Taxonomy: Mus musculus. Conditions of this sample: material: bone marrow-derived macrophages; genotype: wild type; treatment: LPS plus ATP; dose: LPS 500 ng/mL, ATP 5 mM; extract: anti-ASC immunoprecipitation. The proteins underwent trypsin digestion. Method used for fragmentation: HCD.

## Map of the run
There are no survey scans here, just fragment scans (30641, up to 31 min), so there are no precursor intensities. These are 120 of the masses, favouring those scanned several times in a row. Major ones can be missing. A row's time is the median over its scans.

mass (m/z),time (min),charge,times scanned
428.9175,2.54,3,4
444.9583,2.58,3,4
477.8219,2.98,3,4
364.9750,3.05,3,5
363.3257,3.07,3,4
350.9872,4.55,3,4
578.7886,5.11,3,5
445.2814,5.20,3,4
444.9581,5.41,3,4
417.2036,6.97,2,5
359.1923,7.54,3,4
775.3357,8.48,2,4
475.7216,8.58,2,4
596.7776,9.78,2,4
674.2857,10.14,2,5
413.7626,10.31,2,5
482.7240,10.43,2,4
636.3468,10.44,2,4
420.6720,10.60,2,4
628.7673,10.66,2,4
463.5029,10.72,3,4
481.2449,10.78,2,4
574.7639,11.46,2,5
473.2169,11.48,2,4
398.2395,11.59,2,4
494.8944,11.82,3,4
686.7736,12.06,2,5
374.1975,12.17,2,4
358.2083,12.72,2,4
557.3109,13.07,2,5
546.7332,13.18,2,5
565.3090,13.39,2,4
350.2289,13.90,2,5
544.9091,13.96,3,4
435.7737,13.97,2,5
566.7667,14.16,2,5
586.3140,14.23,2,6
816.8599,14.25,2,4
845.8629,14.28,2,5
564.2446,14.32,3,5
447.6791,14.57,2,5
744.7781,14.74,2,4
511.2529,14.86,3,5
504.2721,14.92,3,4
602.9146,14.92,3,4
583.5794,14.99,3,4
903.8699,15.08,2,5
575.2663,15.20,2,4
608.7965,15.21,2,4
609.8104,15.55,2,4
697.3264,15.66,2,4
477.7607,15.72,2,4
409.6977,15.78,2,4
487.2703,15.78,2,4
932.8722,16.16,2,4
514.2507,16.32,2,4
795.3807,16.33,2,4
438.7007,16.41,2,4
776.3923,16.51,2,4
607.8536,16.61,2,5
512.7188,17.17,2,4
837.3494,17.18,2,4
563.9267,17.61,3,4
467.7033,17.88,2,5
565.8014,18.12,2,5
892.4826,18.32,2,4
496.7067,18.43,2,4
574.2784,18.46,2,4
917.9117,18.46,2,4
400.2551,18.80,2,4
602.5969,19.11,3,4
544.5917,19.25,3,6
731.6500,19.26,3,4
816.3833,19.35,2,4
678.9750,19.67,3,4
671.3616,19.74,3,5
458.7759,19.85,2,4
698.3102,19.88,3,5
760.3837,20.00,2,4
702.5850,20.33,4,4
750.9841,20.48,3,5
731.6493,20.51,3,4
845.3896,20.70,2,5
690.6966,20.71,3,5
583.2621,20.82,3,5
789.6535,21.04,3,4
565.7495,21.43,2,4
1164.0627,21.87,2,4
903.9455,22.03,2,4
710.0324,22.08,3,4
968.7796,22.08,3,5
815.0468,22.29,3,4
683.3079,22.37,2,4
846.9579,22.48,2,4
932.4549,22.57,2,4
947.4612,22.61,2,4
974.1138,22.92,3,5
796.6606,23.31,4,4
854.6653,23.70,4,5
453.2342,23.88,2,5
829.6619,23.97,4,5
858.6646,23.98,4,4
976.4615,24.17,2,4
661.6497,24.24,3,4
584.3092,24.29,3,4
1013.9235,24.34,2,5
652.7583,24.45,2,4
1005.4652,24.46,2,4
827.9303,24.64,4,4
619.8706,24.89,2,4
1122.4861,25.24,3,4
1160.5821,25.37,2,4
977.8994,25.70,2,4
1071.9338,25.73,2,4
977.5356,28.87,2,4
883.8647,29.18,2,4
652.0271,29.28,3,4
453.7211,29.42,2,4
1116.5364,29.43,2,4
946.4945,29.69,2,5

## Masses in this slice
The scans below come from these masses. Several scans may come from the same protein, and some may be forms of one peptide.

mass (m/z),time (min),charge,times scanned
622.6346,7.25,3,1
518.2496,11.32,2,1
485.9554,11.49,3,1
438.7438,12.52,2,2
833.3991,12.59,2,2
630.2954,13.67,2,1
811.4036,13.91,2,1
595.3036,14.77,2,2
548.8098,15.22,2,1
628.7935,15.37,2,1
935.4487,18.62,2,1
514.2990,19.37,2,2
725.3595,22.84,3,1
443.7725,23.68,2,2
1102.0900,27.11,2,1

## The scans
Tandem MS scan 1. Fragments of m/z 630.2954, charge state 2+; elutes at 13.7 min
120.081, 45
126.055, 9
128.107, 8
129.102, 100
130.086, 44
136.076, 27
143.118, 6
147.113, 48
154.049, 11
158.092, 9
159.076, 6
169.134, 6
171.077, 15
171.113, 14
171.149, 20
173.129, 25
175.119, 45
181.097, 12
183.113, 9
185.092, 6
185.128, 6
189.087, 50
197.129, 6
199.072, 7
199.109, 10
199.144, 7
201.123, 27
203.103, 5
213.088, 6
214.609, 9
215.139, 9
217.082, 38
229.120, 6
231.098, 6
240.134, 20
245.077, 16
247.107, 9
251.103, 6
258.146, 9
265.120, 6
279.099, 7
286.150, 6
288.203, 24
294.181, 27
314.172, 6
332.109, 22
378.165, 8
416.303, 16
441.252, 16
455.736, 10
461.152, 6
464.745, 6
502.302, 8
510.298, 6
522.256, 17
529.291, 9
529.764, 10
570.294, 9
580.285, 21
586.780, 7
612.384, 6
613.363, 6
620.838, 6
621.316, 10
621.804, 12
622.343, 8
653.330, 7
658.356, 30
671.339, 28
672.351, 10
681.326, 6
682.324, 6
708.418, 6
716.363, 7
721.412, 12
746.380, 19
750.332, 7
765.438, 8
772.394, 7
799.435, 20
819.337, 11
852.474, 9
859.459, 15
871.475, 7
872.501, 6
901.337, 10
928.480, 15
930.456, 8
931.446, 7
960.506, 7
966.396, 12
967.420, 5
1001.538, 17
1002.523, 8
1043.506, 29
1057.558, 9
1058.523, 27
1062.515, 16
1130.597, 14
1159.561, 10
Ranking:
1. SEDEKTEFFK (confidence 99%)
Protein: Protein-associating with the carboxyl-terminal domain of ezrin (Scyl3, Q9DBQ7)
Ion assignments:
imm. F	120.081
y1-H2O	129.102
y1-NH3	130.086
y1	147.113
a2	189.087
b2-H2O	199.072
b2	217.082
y2	294.181
b3	332.109
internal TEF	378.165
y3	441.252
y7-H2O^2	455.736
b4	461.152
y7^2	464.745
y8^2	522.256
y4	570.294
y9^2	586.780
y5-H2O	653.330
y5	671.339
y6	799.435
b7	819.337
y7	928.480
y8	1043.506

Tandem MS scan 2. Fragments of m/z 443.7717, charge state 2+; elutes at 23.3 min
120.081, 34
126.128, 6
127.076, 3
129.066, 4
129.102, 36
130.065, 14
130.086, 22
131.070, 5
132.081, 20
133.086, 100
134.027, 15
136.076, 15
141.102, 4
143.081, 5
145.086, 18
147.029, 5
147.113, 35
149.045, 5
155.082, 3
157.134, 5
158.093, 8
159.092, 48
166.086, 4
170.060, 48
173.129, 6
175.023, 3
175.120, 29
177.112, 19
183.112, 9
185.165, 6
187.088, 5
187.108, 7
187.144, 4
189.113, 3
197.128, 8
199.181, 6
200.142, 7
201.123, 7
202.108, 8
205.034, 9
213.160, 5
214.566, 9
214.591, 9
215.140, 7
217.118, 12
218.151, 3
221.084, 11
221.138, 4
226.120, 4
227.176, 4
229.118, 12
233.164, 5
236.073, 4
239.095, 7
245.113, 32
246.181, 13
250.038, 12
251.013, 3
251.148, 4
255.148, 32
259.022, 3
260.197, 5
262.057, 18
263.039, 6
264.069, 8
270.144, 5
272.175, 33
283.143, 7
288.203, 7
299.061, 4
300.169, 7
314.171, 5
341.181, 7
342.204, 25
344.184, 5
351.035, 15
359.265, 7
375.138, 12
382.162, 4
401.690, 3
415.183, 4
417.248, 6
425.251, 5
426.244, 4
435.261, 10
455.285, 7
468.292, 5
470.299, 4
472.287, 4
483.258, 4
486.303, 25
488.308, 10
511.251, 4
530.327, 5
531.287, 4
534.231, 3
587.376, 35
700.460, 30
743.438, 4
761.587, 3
Ranking:
1. WLVELVK (confidence 99%)
Protein: Serine/threonine-protein kinase TBK1 (Tbk1, Q9WUN2)
Ion assignments:
y1-H2O	129.102
y1-NH3	130.086
y1	147.113
imm. W	159.092
y2	246.181
a2	272.175
b2	300.169
internal LVE	342.204
y3	359.265
precursor-NH3^2	435.261
internal LVEL	455.285
y4-H2O	470.299
y4	488.308
y5	587.376
y6	700.460

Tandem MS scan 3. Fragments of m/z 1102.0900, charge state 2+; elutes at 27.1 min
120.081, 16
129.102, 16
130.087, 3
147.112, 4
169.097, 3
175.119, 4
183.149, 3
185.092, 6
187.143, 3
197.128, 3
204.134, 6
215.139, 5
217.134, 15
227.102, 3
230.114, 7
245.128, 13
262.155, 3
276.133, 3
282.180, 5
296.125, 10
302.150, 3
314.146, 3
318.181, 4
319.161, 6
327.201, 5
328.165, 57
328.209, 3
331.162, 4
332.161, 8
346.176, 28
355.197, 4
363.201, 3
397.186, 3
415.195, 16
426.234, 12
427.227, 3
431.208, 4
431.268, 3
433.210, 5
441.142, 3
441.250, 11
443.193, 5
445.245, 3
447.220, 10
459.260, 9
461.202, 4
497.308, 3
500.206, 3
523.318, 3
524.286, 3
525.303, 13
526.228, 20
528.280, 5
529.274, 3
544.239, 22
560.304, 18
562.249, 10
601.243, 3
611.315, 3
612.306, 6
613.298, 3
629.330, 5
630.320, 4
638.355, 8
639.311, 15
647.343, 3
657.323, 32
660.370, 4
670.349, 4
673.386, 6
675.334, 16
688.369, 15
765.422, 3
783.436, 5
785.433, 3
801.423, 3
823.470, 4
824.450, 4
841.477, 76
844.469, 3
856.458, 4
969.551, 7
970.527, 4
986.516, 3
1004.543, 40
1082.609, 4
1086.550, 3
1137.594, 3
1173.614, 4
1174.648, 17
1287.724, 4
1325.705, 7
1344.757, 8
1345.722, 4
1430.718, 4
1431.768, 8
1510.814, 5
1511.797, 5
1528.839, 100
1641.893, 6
Ranking:
1. ESPFTLPSGLAVYPAILQDGK (confidence 99%)
Protein: Protein-associating with the carboxyl-terminal domain of ezrin (Scyl3, Q9DBQ7)
Ion assignments:
imm. F	120.081
y1-H2O	129.102
y1-NH3	130.087
y1	147.112
internal PA	169.097
internal SP	185.092
internal TL-CO	187.143
internal TL-H2O	197.128
y2	204.134
internal TL	215.139
internal PF-CO	217.134
internal PF	245.128
internal PAI	282.180
b3-H2O	296.125
y3	319.161
internal PFT-H2O	328.165
internal SPF	332.161
internal PFT	346.176
internal LPSG	355.197
internal PSGLA	426.234
a4	433.210
b4-H2O	443.193
internal YPAI	445.245
y4	447.220
internal PFTL	459.260
b4	461.202
internal PSGLAV	525.303
b5-H2O	544.239
y5	560.304
b5	562.249
a6	647.343
b6-H2O	657.323
y6	673.386
b6	675.334
y8-H2O	823.470
y8-NH3	824.450
y8	841.477
y9-H2O	986.516
y9	1004.543
y11	1174.648
y12	1287.724
y13	1344.757
y14	1431.768
y15-H2O	1510.814
y15-NH3	1511.797
y15	1528.839
y16	1641.893

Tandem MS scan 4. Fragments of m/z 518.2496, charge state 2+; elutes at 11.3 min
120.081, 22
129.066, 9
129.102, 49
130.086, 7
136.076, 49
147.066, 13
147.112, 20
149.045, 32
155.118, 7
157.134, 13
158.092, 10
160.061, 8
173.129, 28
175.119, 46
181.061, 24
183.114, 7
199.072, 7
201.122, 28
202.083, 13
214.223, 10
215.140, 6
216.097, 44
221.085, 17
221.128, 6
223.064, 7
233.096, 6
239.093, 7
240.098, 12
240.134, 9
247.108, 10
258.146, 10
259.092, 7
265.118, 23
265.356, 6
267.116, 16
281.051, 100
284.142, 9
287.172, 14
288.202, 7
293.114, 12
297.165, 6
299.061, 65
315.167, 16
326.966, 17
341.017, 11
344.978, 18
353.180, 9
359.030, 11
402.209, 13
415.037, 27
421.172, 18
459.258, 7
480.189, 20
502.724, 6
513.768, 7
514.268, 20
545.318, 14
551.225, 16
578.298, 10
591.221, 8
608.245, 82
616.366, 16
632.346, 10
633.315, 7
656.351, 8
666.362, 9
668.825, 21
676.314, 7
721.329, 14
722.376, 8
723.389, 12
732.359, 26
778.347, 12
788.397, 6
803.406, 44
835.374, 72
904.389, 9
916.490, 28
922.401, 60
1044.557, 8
Ranking:
1. LSGGLGAGSC[+58.0055]R (confidence 90%)
Protein: Keratin, type I cytoskeletal 17 (KRT17, Q04695, Homo sapiens) (or a close relative), a common contaminant
Ion assignments:
y1-NH3	158.092
a2	173.129
y1	175.119
b2-H2O	183.114
b2	201.122
internal SGG	202.083
internal AGS	216.097
b3-H2O	240.134
b3	258.146
a4	287.172
b4	315.167
y4	480.189
y5	551.225
y6-NH3	591.221
y6	608.245
y7	721.329
y8	778.347
y9	835.374
y10-H2O	904.389
y10	922.401

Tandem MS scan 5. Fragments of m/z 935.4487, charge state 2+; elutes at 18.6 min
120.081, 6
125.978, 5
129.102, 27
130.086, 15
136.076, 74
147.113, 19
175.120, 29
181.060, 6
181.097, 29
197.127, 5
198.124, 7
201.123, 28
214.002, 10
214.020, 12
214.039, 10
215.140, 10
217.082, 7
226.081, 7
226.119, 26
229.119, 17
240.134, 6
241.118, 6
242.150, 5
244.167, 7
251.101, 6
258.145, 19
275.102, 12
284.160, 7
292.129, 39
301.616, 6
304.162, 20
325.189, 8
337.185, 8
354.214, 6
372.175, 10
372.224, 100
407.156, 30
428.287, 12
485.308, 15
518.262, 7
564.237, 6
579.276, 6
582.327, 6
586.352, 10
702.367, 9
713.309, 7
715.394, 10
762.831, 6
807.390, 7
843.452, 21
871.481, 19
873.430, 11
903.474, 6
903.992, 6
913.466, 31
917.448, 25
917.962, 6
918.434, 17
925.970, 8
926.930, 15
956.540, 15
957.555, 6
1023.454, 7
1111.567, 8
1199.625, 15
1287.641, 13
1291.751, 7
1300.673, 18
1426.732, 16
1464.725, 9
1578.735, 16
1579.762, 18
Ranking:
1. YQDYTNELQETLPQK (confidence 99%)
Protein: Serine/threonine-protein kinase TBK1 (Tbk1, Q9WUN2)
Ion assignments:
y1-H2O	129.102
y1-NH3	130.086
imm. Y	136.076
y1	147.113
internal TL-H2O	197.127
internal PQ-CO	198.124
internal TL	215.140
internal PQ	226.119
internal LQ	242.150
y2-NH3	258.145
b2-NH3	275.102
b2	292.129
y3-H2O	354.214
y3	372.224
b3	407.156
y4	485.308
y5	586.352
y6	715.394
y7	843.452
precursor-NH3^2	926.930
y8	956.540
y10	1199.625
y11	1300.673

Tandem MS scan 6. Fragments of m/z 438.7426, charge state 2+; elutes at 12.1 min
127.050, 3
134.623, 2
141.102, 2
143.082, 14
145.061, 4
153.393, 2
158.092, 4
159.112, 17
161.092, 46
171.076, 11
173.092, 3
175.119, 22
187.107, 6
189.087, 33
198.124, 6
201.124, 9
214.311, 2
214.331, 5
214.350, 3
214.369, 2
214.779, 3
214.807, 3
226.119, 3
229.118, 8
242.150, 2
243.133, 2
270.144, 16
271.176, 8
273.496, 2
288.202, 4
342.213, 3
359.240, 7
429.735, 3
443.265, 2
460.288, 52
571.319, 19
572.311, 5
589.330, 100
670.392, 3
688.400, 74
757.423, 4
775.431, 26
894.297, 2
Ranking:
1. TSVETALR (confidence 99%)
Protein: F-actin-capping protein subunit alpha-2 (Capza2, P47754)
Ion assignments:
y1-NH3	158.092
internal SV-CO	159.112
a2	161.092
b2-H2O	171.076
internal TA	173.092
y1	175.119
internal SV	187.107
b2	189.087
internal VE-CO	201.124
internal VE	229.118
b3-H2O	270.144
y2-NH3	271.176
y2	288.202
y3-NH3	342.213
y3	359.240
precursor-H2O^2	429.735
y4-NH3	443.265
y4	460.288
y5-H2O	571.319
y5	589.330
y6-H2O	670.392
y6	688.400
y7-H2O	757.423
y7	775.431

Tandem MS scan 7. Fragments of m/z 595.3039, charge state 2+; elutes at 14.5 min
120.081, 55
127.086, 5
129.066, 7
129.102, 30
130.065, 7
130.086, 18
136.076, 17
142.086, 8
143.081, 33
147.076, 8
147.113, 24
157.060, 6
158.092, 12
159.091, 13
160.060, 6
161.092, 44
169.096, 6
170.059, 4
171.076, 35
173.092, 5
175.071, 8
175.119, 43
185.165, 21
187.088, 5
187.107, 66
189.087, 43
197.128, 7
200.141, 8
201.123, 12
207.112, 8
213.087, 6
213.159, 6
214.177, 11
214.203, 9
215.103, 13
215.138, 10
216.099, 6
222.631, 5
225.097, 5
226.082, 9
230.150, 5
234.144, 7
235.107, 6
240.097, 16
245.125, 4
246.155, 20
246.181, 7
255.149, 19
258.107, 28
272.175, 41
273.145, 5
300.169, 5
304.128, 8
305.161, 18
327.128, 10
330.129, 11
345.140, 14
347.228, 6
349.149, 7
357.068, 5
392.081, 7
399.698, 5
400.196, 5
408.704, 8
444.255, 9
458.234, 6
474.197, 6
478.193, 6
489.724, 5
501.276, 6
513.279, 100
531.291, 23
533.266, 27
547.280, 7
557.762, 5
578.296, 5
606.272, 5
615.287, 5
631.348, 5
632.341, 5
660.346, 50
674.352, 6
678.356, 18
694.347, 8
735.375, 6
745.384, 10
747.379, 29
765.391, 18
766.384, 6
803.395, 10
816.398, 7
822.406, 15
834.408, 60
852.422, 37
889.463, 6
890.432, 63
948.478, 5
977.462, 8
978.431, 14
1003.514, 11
Ranking:
1. WLSGNVPSSSR (confidence 99%)
Protein: Protein-associating with the carboxyl-terminal domain of ezrin (Scyl3, Q9DBQ7)
Ion assignments:
y1-NH3	158.092
imm. W	159.091
y1	175.119
y2-NH3	245.125
a2	272.175
b2	300.169
y5	533.266
y6	632.341
y8	803.395
y9	890.432
y10	1003.514

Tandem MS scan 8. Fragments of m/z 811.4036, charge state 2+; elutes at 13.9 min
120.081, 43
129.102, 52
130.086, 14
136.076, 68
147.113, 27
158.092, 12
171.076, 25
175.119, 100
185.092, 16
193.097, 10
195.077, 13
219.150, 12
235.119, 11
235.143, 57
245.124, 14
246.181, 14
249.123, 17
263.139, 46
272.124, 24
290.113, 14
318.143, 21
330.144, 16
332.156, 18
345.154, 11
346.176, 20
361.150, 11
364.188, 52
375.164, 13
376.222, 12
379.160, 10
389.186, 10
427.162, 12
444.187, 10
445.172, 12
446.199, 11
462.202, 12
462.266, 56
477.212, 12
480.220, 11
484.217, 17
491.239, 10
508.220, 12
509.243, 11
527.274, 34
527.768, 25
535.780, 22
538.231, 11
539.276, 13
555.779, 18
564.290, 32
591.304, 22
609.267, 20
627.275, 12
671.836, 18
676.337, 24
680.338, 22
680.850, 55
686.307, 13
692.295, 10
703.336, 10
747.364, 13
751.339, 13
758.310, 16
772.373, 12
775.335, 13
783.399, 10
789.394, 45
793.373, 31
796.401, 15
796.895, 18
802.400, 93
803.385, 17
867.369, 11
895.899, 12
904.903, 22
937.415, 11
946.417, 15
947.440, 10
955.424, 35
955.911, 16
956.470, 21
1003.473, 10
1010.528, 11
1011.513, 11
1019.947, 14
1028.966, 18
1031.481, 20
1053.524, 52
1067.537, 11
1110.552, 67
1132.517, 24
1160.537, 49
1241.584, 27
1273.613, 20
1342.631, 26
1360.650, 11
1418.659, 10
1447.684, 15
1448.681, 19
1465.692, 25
Ranking:
1. VYTMGPPREELSSR (confidence 99%)
Ion assignments:
imm. Y	136.076
y1-NH3	158.092
y1	175.119
a2	235.143
b2-H2O	245.124
b2	263.139
internal TMG	290.113
y3-NH3	332.156
b3-H2O	346.176
b3	364.188
y4	462.266
b4-H2O	477.212
y9-NH3^2	527.274
y9^2	535.780
y10-NH3^2	555.779
y10^2	564.290
y5	591.304
b12-H2O^2	671.836
y12^2	680.338
y6-NH3	703.336
precursor-H2O^2	802.400
y8-NH3	956.470
b9	1031.481
y9-NH3	1053.524
y10-NH3	1110.552
b10	1160.537
y11-NH3	1241.584
b11	1273.613
b12-H2O	1342.631
b12	1360.650
b13	1447.684
b13 M+1	1448.681

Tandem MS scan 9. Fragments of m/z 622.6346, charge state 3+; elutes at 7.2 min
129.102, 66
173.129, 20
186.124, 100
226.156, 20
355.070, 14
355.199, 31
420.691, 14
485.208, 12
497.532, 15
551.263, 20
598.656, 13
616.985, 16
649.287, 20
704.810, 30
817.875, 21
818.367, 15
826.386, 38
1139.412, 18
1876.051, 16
Ranking: unidentified

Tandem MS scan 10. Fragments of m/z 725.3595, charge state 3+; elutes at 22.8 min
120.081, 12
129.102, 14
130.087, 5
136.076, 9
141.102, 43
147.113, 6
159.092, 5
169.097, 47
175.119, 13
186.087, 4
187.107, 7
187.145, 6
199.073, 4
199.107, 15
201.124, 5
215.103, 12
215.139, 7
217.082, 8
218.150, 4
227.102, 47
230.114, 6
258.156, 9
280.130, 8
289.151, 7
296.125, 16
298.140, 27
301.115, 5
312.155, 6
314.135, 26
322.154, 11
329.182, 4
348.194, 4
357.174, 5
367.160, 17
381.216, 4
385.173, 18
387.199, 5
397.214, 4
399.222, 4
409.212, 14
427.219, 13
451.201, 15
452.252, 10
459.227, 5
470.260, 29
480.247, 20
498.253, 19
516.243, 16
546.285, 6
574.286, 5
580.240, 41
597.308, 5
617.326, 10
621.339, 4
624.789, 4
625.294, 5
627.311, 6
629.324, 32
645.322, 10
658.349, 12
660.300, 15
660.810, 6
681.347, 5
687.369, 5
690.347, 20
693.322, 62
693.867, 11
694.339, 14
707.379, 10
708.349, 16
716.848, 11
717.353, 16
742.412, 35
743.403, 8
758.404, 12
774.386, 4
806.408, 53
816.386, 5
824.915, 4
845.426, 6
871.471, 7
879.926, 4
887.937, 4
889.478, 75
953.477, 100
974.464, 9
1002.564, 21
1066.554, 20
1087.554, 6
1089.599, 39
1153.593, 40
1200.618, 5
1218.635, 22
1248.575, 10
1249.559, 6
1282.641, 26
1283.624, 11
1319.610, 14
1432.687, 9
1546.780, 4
Ranking:
1. VDGQQTIIAC[+58.0055]IESHQFQAK (confidence 90%)
Protein: F-actin-capping protein subunit alpha-2 (Capza2, P47754)
Ion assignments:
imm. F	120.081
y1-H2O	129.102
y1-NH3	130.087
y1	147.113
a2	187.107
y2-NH3	201.124
b2	215.103
y2	218.150
y3-NH3	329.182
y5	621.339
y10^2	624.789
y10^2 M+1	625.294
y11^2	660.300
y12^2	716.848
y12^2 M+1	717.353
y6	758.404
y7	845.426
y15^2	887.937
y8	974.464
y9	1087.554
y10	1248.575
y11	1319.610
y12	1432.687

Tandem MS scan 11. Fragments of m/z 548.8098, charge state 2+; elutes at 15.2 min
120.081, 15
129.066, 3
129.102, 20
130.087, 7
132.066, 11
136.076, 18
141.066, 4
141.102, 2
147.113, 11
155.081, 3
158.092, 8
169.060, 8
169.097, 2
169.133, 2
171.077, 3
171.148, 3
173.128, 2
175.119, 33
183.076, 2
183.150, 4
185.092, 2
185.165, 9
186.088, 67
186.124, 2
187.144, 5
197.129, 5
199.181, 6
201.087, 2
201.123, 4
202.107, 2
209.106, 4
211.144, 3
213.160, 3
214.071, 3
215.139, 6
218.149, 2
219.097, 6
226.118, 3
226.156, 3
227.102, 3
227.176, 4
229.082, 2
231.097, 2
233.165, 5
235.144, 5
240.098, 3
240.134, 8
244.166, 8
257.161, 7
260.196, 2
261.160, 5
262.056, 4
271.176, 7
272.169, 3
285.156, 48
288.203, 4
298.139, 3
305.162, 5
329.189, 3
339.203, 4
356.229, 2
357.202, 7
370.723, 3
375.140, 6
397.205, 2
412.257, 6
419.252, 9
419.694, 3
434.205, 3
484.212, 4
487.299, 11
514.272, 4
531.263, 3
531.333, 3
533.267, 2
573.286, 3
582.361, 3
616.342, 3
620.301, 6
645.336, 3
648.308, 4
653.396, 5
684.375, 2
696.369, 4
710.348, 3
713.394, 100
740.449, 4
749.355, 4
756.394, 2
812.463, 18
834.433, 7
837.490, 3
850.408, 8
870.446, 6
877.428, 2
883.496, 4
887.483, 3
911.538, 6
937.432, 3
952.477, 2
Ranking:
1. ANVVPEALQR (confidence 98%)
Protein: [F-actin]-monooxygenase MICAL1 (Mical1, Q8VDP3)
Ion assignments:
a2	158.092
b2-NH3	169.060
internal VP-CO	169.133
y1	175.119
internal EA-H2O	183.076
b2	186.088
internal VP	197.129
internal EA	201.087
internal PE	227.102
a3	257.161
b3	285.156
internal PEA	298.139
y6^2	357.202
internal VPEA	397.205
y4	487.299
y5	616.342
y6-NH3	696.369
y6	713.394
y7	812.463
y8	911.538

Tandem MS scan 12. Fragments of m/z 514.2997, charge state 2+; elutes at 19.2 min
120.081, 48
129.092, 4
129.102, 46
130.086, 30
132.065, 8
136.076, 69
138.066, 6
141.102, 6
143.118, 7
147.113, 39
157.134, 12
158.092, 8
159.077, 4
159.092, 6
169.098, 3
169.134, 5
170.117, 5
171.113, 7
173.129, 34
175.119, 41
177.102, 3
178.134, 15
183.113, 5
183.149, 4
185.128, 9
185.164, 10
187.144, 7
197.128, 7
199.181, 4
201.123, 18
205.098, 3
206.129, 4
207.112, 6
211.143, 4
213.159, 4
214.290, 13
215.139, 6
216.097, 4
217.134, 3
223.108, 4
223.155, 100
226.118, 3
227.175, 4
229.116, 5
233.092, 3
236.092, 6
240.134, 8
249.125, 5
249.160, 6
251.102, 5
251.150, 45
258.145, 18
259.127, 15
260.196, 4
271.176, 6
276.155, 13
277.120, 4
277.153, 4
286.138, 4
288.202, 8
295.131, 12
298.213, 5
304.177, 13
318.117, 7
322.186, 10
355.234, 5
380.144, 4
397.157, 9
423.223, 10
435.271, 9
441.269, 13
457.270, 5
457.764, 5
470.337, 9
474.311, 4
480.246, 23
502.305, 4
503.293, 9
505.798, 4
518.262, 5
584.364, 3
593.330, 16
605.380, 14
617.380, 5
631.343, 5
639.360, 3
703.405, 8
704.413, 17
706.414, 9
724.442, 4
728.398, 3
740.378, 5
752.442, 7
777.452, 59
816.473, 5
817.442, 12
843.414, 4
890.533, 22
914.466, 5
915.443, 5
Ranking:
1. HIALLGFEK (confidence 99%)
Protein: Neutrophil cytosol factor 1 (Ncf1, Q09014)
Ion assignments:
imm. F	120.081
y1-H2O	129.102
y1-NH3	130.086
internal LG-CO	143.118
y1	147.113
internal IA-CO	157.134
internal LG	171.113
internal GF-CO	177.102
internal IA	185.128
internal LL-CO	199.181
internal GF	205.098
a2	223.155
internal LL	227.175
internal FE-CO	249.125
b2	251.150
y2-H2O	258.145
y2-NH3	259.127
y2	276.155
internal FE	277.120
internal IAL	298.213
b3-H2O	304.177
b3	322.186
internal ALLG	355.234
y3	423.223
b4	435.271
y4	480.246
y5	593.330
b6	605.380
y6	706.414
b7	752.442
y7	777.452
y8	890.533

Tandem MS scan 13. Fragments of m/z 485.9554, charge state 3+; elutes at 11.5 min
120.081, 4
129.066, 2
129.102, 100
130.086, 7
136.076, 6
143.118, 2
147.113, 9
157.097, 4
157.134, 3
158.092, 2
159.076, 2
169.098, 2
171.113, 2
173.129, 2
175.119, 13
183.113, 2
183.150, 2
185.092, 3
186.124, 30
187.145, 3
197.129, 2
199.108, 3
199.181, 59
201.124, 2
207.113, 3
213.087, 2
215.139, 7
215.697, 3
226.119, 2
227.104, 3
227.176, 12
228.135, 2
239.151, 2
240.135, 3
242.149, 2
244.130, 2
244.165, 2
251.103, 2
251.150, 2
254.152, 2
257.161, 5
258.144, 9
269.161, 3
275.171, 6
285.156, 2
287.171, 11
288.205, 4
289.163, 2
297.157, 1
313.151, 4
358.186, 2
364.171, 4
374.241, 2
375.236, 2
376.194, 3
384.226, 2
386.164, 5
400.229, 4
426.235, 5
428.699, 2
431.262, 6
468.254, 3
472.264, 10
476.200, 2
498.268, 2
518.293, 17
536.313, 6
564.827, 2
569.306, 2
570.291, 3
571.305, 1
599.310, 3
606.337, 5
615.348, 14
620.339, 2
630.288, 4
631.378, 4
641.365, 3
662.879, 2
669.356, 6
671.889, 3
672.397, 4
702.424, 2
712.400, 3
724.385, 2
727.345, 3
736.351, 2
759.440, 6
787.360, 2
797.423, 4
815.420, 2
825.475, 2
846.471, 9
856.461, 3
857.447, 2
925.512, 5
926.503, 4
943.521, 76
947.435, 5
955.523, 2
Ranking:
1. IITGKPSGAISGVQK (confidence 99%)
Protein: Serine/threonine-protein kinase TBK1 (Tbk1, Q9WUN2)
Ion assignments:
internal GA	129.066
y1-H2O	129.102
y1-NH3	130.086
y1	147.113
internal GV	157.097
internal TG	159.076
internal IS-CO	173.129
internal IS-H2O	183.113
internal PS	185.092
internal GK	186.124
internal IT-CO	187.145
internal IT-H2O	197.129
a2	199.181
internal IS	201.124
internal IT	215.139
internal SGV-H2O	226.119
b2	227.176
internal VQ	228.135
internal GAI	242.149
internal SGV	244.130
y2-H2O	257.161
y2-NH3	258.144
internal TGK-H2O	269.161
y2	275.171
internal GVQ	285.156
internal TGK	287.171
internal PSGA	313.151
y3	374.241
internal TGKP	384.226
internal PSGAI	426.235
y4	431.262
y10^2	472.264
y5	518.293
y11^2	536.313
y12^2	564.827
y13-H2O^2	606.337
y13^2	615.348
y6	631.378
y14-H2O^2	662.879
y14^2	671.889
y14^2 M+1	672.397
y8	759.440
y9	846.471
y10-H2O	925.512
y10-NH3	926.503
y10	943.521

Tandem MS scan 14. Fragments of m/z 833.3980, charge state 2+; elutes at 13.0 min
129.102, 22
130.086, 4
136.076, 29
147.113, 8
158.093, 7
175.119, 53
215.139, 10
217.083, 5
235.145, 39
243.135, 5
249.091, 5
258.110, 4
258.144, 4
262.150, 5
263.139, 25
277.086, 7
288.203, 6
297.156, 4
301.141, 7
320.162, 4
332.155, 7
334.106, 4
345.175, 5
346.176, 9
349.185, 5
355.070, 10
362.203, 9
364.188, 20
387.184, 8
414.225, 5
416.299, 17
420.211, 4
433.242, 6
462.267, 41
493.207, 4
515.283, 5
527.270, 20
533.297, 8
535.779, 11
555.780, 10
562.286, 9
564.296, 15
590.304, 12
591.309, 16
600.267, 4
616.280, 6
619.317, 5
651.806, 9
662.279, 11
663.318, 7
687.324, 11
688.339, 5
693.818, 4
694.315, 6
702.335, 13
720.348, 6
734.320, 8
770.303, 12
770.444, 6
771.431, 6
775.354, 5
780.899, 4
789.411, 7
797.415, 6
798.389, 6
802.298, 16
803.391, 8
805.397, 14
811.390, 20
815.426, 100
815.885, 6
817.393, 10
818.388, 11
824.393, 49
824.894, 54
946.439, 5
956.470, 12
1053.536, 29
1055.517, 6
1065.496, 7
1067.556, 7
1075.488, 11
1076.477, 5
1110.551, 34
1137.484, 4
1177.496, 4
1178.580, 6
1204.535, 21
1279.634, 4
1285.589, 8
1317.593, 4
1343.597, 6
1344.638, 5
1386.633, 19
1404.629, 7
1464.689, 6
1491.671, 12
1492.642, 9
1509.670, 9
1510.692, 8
Ranking:
1. VYT[Formyl]M[Oxidation]GPPREELSSR (confidence 35%)
Ion assignments:
imm. Y	136.076
y1-NH3	158.093
y1	175.119
internal EL-CO	215.139
a2	235.145
internal EL	243.135
internal T[Formyl]M[Oxidation]-CO	249.091
y2	262.150
b2	263.139
internal T[Formyl]M[Oxidation]	277.086
y3-NH3	332.155
internal T[Formyl]M[Oxidation]G	334.106
y3	349.185
a3	364.188
y4	462.267
y9-NH3^2	527.270
y9^2	535.779
y10-NH3^2	555.780
y10^2	564.296
y5	591.309
b12-H2O^2	693.818
b12-NH3^2	694.315
y12^2	702.335
y6	720.348
y13-NH3^2	775.354
precursor-H2O^2	824.393
precursor-NH3^2	824.894
b8	946.439
y8-NH3	956.470
y9-NH3	1053.536
b9	1075.488
y10-NH3	1110.551
b10	1204.535
b11	1317.593
b12-H2O	1386.633
b12	1404.629
b13	1491.671

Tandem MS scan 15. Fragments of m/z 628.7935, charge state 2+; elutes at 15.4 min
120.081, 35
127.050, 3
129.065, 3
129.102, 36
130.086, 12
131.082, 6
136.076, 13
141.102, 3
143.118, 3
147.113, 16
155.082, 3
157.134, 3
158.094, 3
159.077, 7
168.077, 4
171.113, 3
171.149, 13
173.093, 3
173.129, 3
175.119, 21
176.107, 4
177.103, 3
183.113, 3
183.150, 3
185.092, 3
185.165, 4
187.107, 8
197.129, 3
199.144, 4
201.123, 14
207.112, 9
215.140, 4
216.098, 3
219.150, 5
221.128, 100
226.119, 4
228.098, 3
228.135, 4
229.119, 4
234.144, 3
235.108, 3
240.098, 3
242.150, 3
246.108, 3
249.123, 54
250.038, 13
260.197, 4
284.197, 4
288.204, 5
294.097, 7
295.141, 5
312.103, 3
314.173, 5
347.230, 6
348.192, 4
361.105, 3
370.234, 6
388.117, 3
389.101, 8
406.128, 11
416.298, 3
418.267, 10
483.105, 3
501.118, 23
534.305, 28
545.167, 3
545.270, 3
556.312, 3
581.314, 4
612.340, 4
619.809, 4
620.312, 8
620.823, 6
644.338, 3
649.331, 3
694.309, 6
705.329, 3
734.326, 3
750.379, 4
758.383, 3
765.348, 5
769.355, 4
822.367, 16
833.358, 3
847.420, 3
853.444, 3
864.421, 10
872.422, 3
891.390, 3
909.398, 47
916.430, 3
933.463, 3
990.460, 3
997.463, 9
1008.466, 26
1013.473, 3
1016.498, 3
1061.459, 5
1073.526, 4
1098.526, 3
Ranking:
1. TFVSGAC[+58.0055]DASIK (confidence 90%)
Protein: Guanine nucleotide-binding protein G(I)/G(S)/G(T) subunit beta-2 (Gnb2, P62880)
Ion assignments:
imm. F	120.081
internal GA	129.065
y1-H2O	129.102
y1-NH3	130.086
internal AS-CO	131.082
y1	147.113
internal AS	159.077
internal SI-CO	173.129
internal SI-H2O	183.113
internal VS	187.107
internal SI	201.123
internal SGA	216.098
a2	221.128
b2	249.123
y2	260.197
y3	347.230
b3	348.192
y4	418.267
b6-H2O	545.270
y6	694.309
y7	765.348
y8	822.367
y9-H2O	891.390
y9	909.398
y10-H2O	990.460
y10	1008.466

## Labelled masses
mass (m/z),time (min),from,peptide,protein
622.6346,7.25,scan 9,unknown,-
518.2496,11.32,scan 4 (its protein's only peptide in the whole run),LSGGLGAGSC[+58.0055]R,"KRT17 of Homo sapiens (or a close relative), a contaminant (rests on one peptide)"
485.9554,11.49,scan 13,IITGKPSGAISGVQK,Tbk1
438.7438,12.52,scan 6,TSVETALR,Capza2
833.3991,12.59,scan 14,VYT[Formyl]M[Oxidation]GPPREELSSR (only a guess),-
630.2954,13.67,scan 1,SEDEKTEFFK,Scyl3
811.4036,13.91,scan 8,VYTMGPPREELSSR,-
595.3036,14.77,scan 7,WLSGNVPSSSR,Scyl3
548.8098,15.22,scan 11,ANVVPEALQR,Mical1
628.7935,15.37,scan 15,TFVSGAC[+58.0055]DASIK,Gnb2
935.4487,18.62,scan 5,YQDYTNELQETLPQK,Tbk1
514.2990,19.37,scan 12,HIALLGFEK,Ncf1
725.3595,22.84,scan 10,VDGQQTIIAC[+58.0055]IESHQFQAK,Capza2
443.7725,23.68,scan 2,WLVELVK,Tbk1
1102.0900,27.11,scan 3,ESPFTLPSGLAVYPAILQDGK,Scyl3

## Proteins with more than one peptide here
- Scans 1, 3 and 7: 3 peptides of Protein-associating with the carboxyl-terminal domain of ezrin (Scyl3, Q9DBQ7). These scans cover residues 15-35, 263-272 and 466-476 of its 735 residues.
- Scans 2, 5 and 13: 3 peptides of Serine/threonine-protein kinase TBK1 (Tbk1, Q9WUN2). These scans cover residues 237-251, 445-451 and 647-661 of its 729 residues.
- Scans 6 and 10: 2 peptides of F-actin-capping protein subunit alpha-2 (Capza2, P47754). These scans cover residues 122-129 and 148-166 of its 286 residues.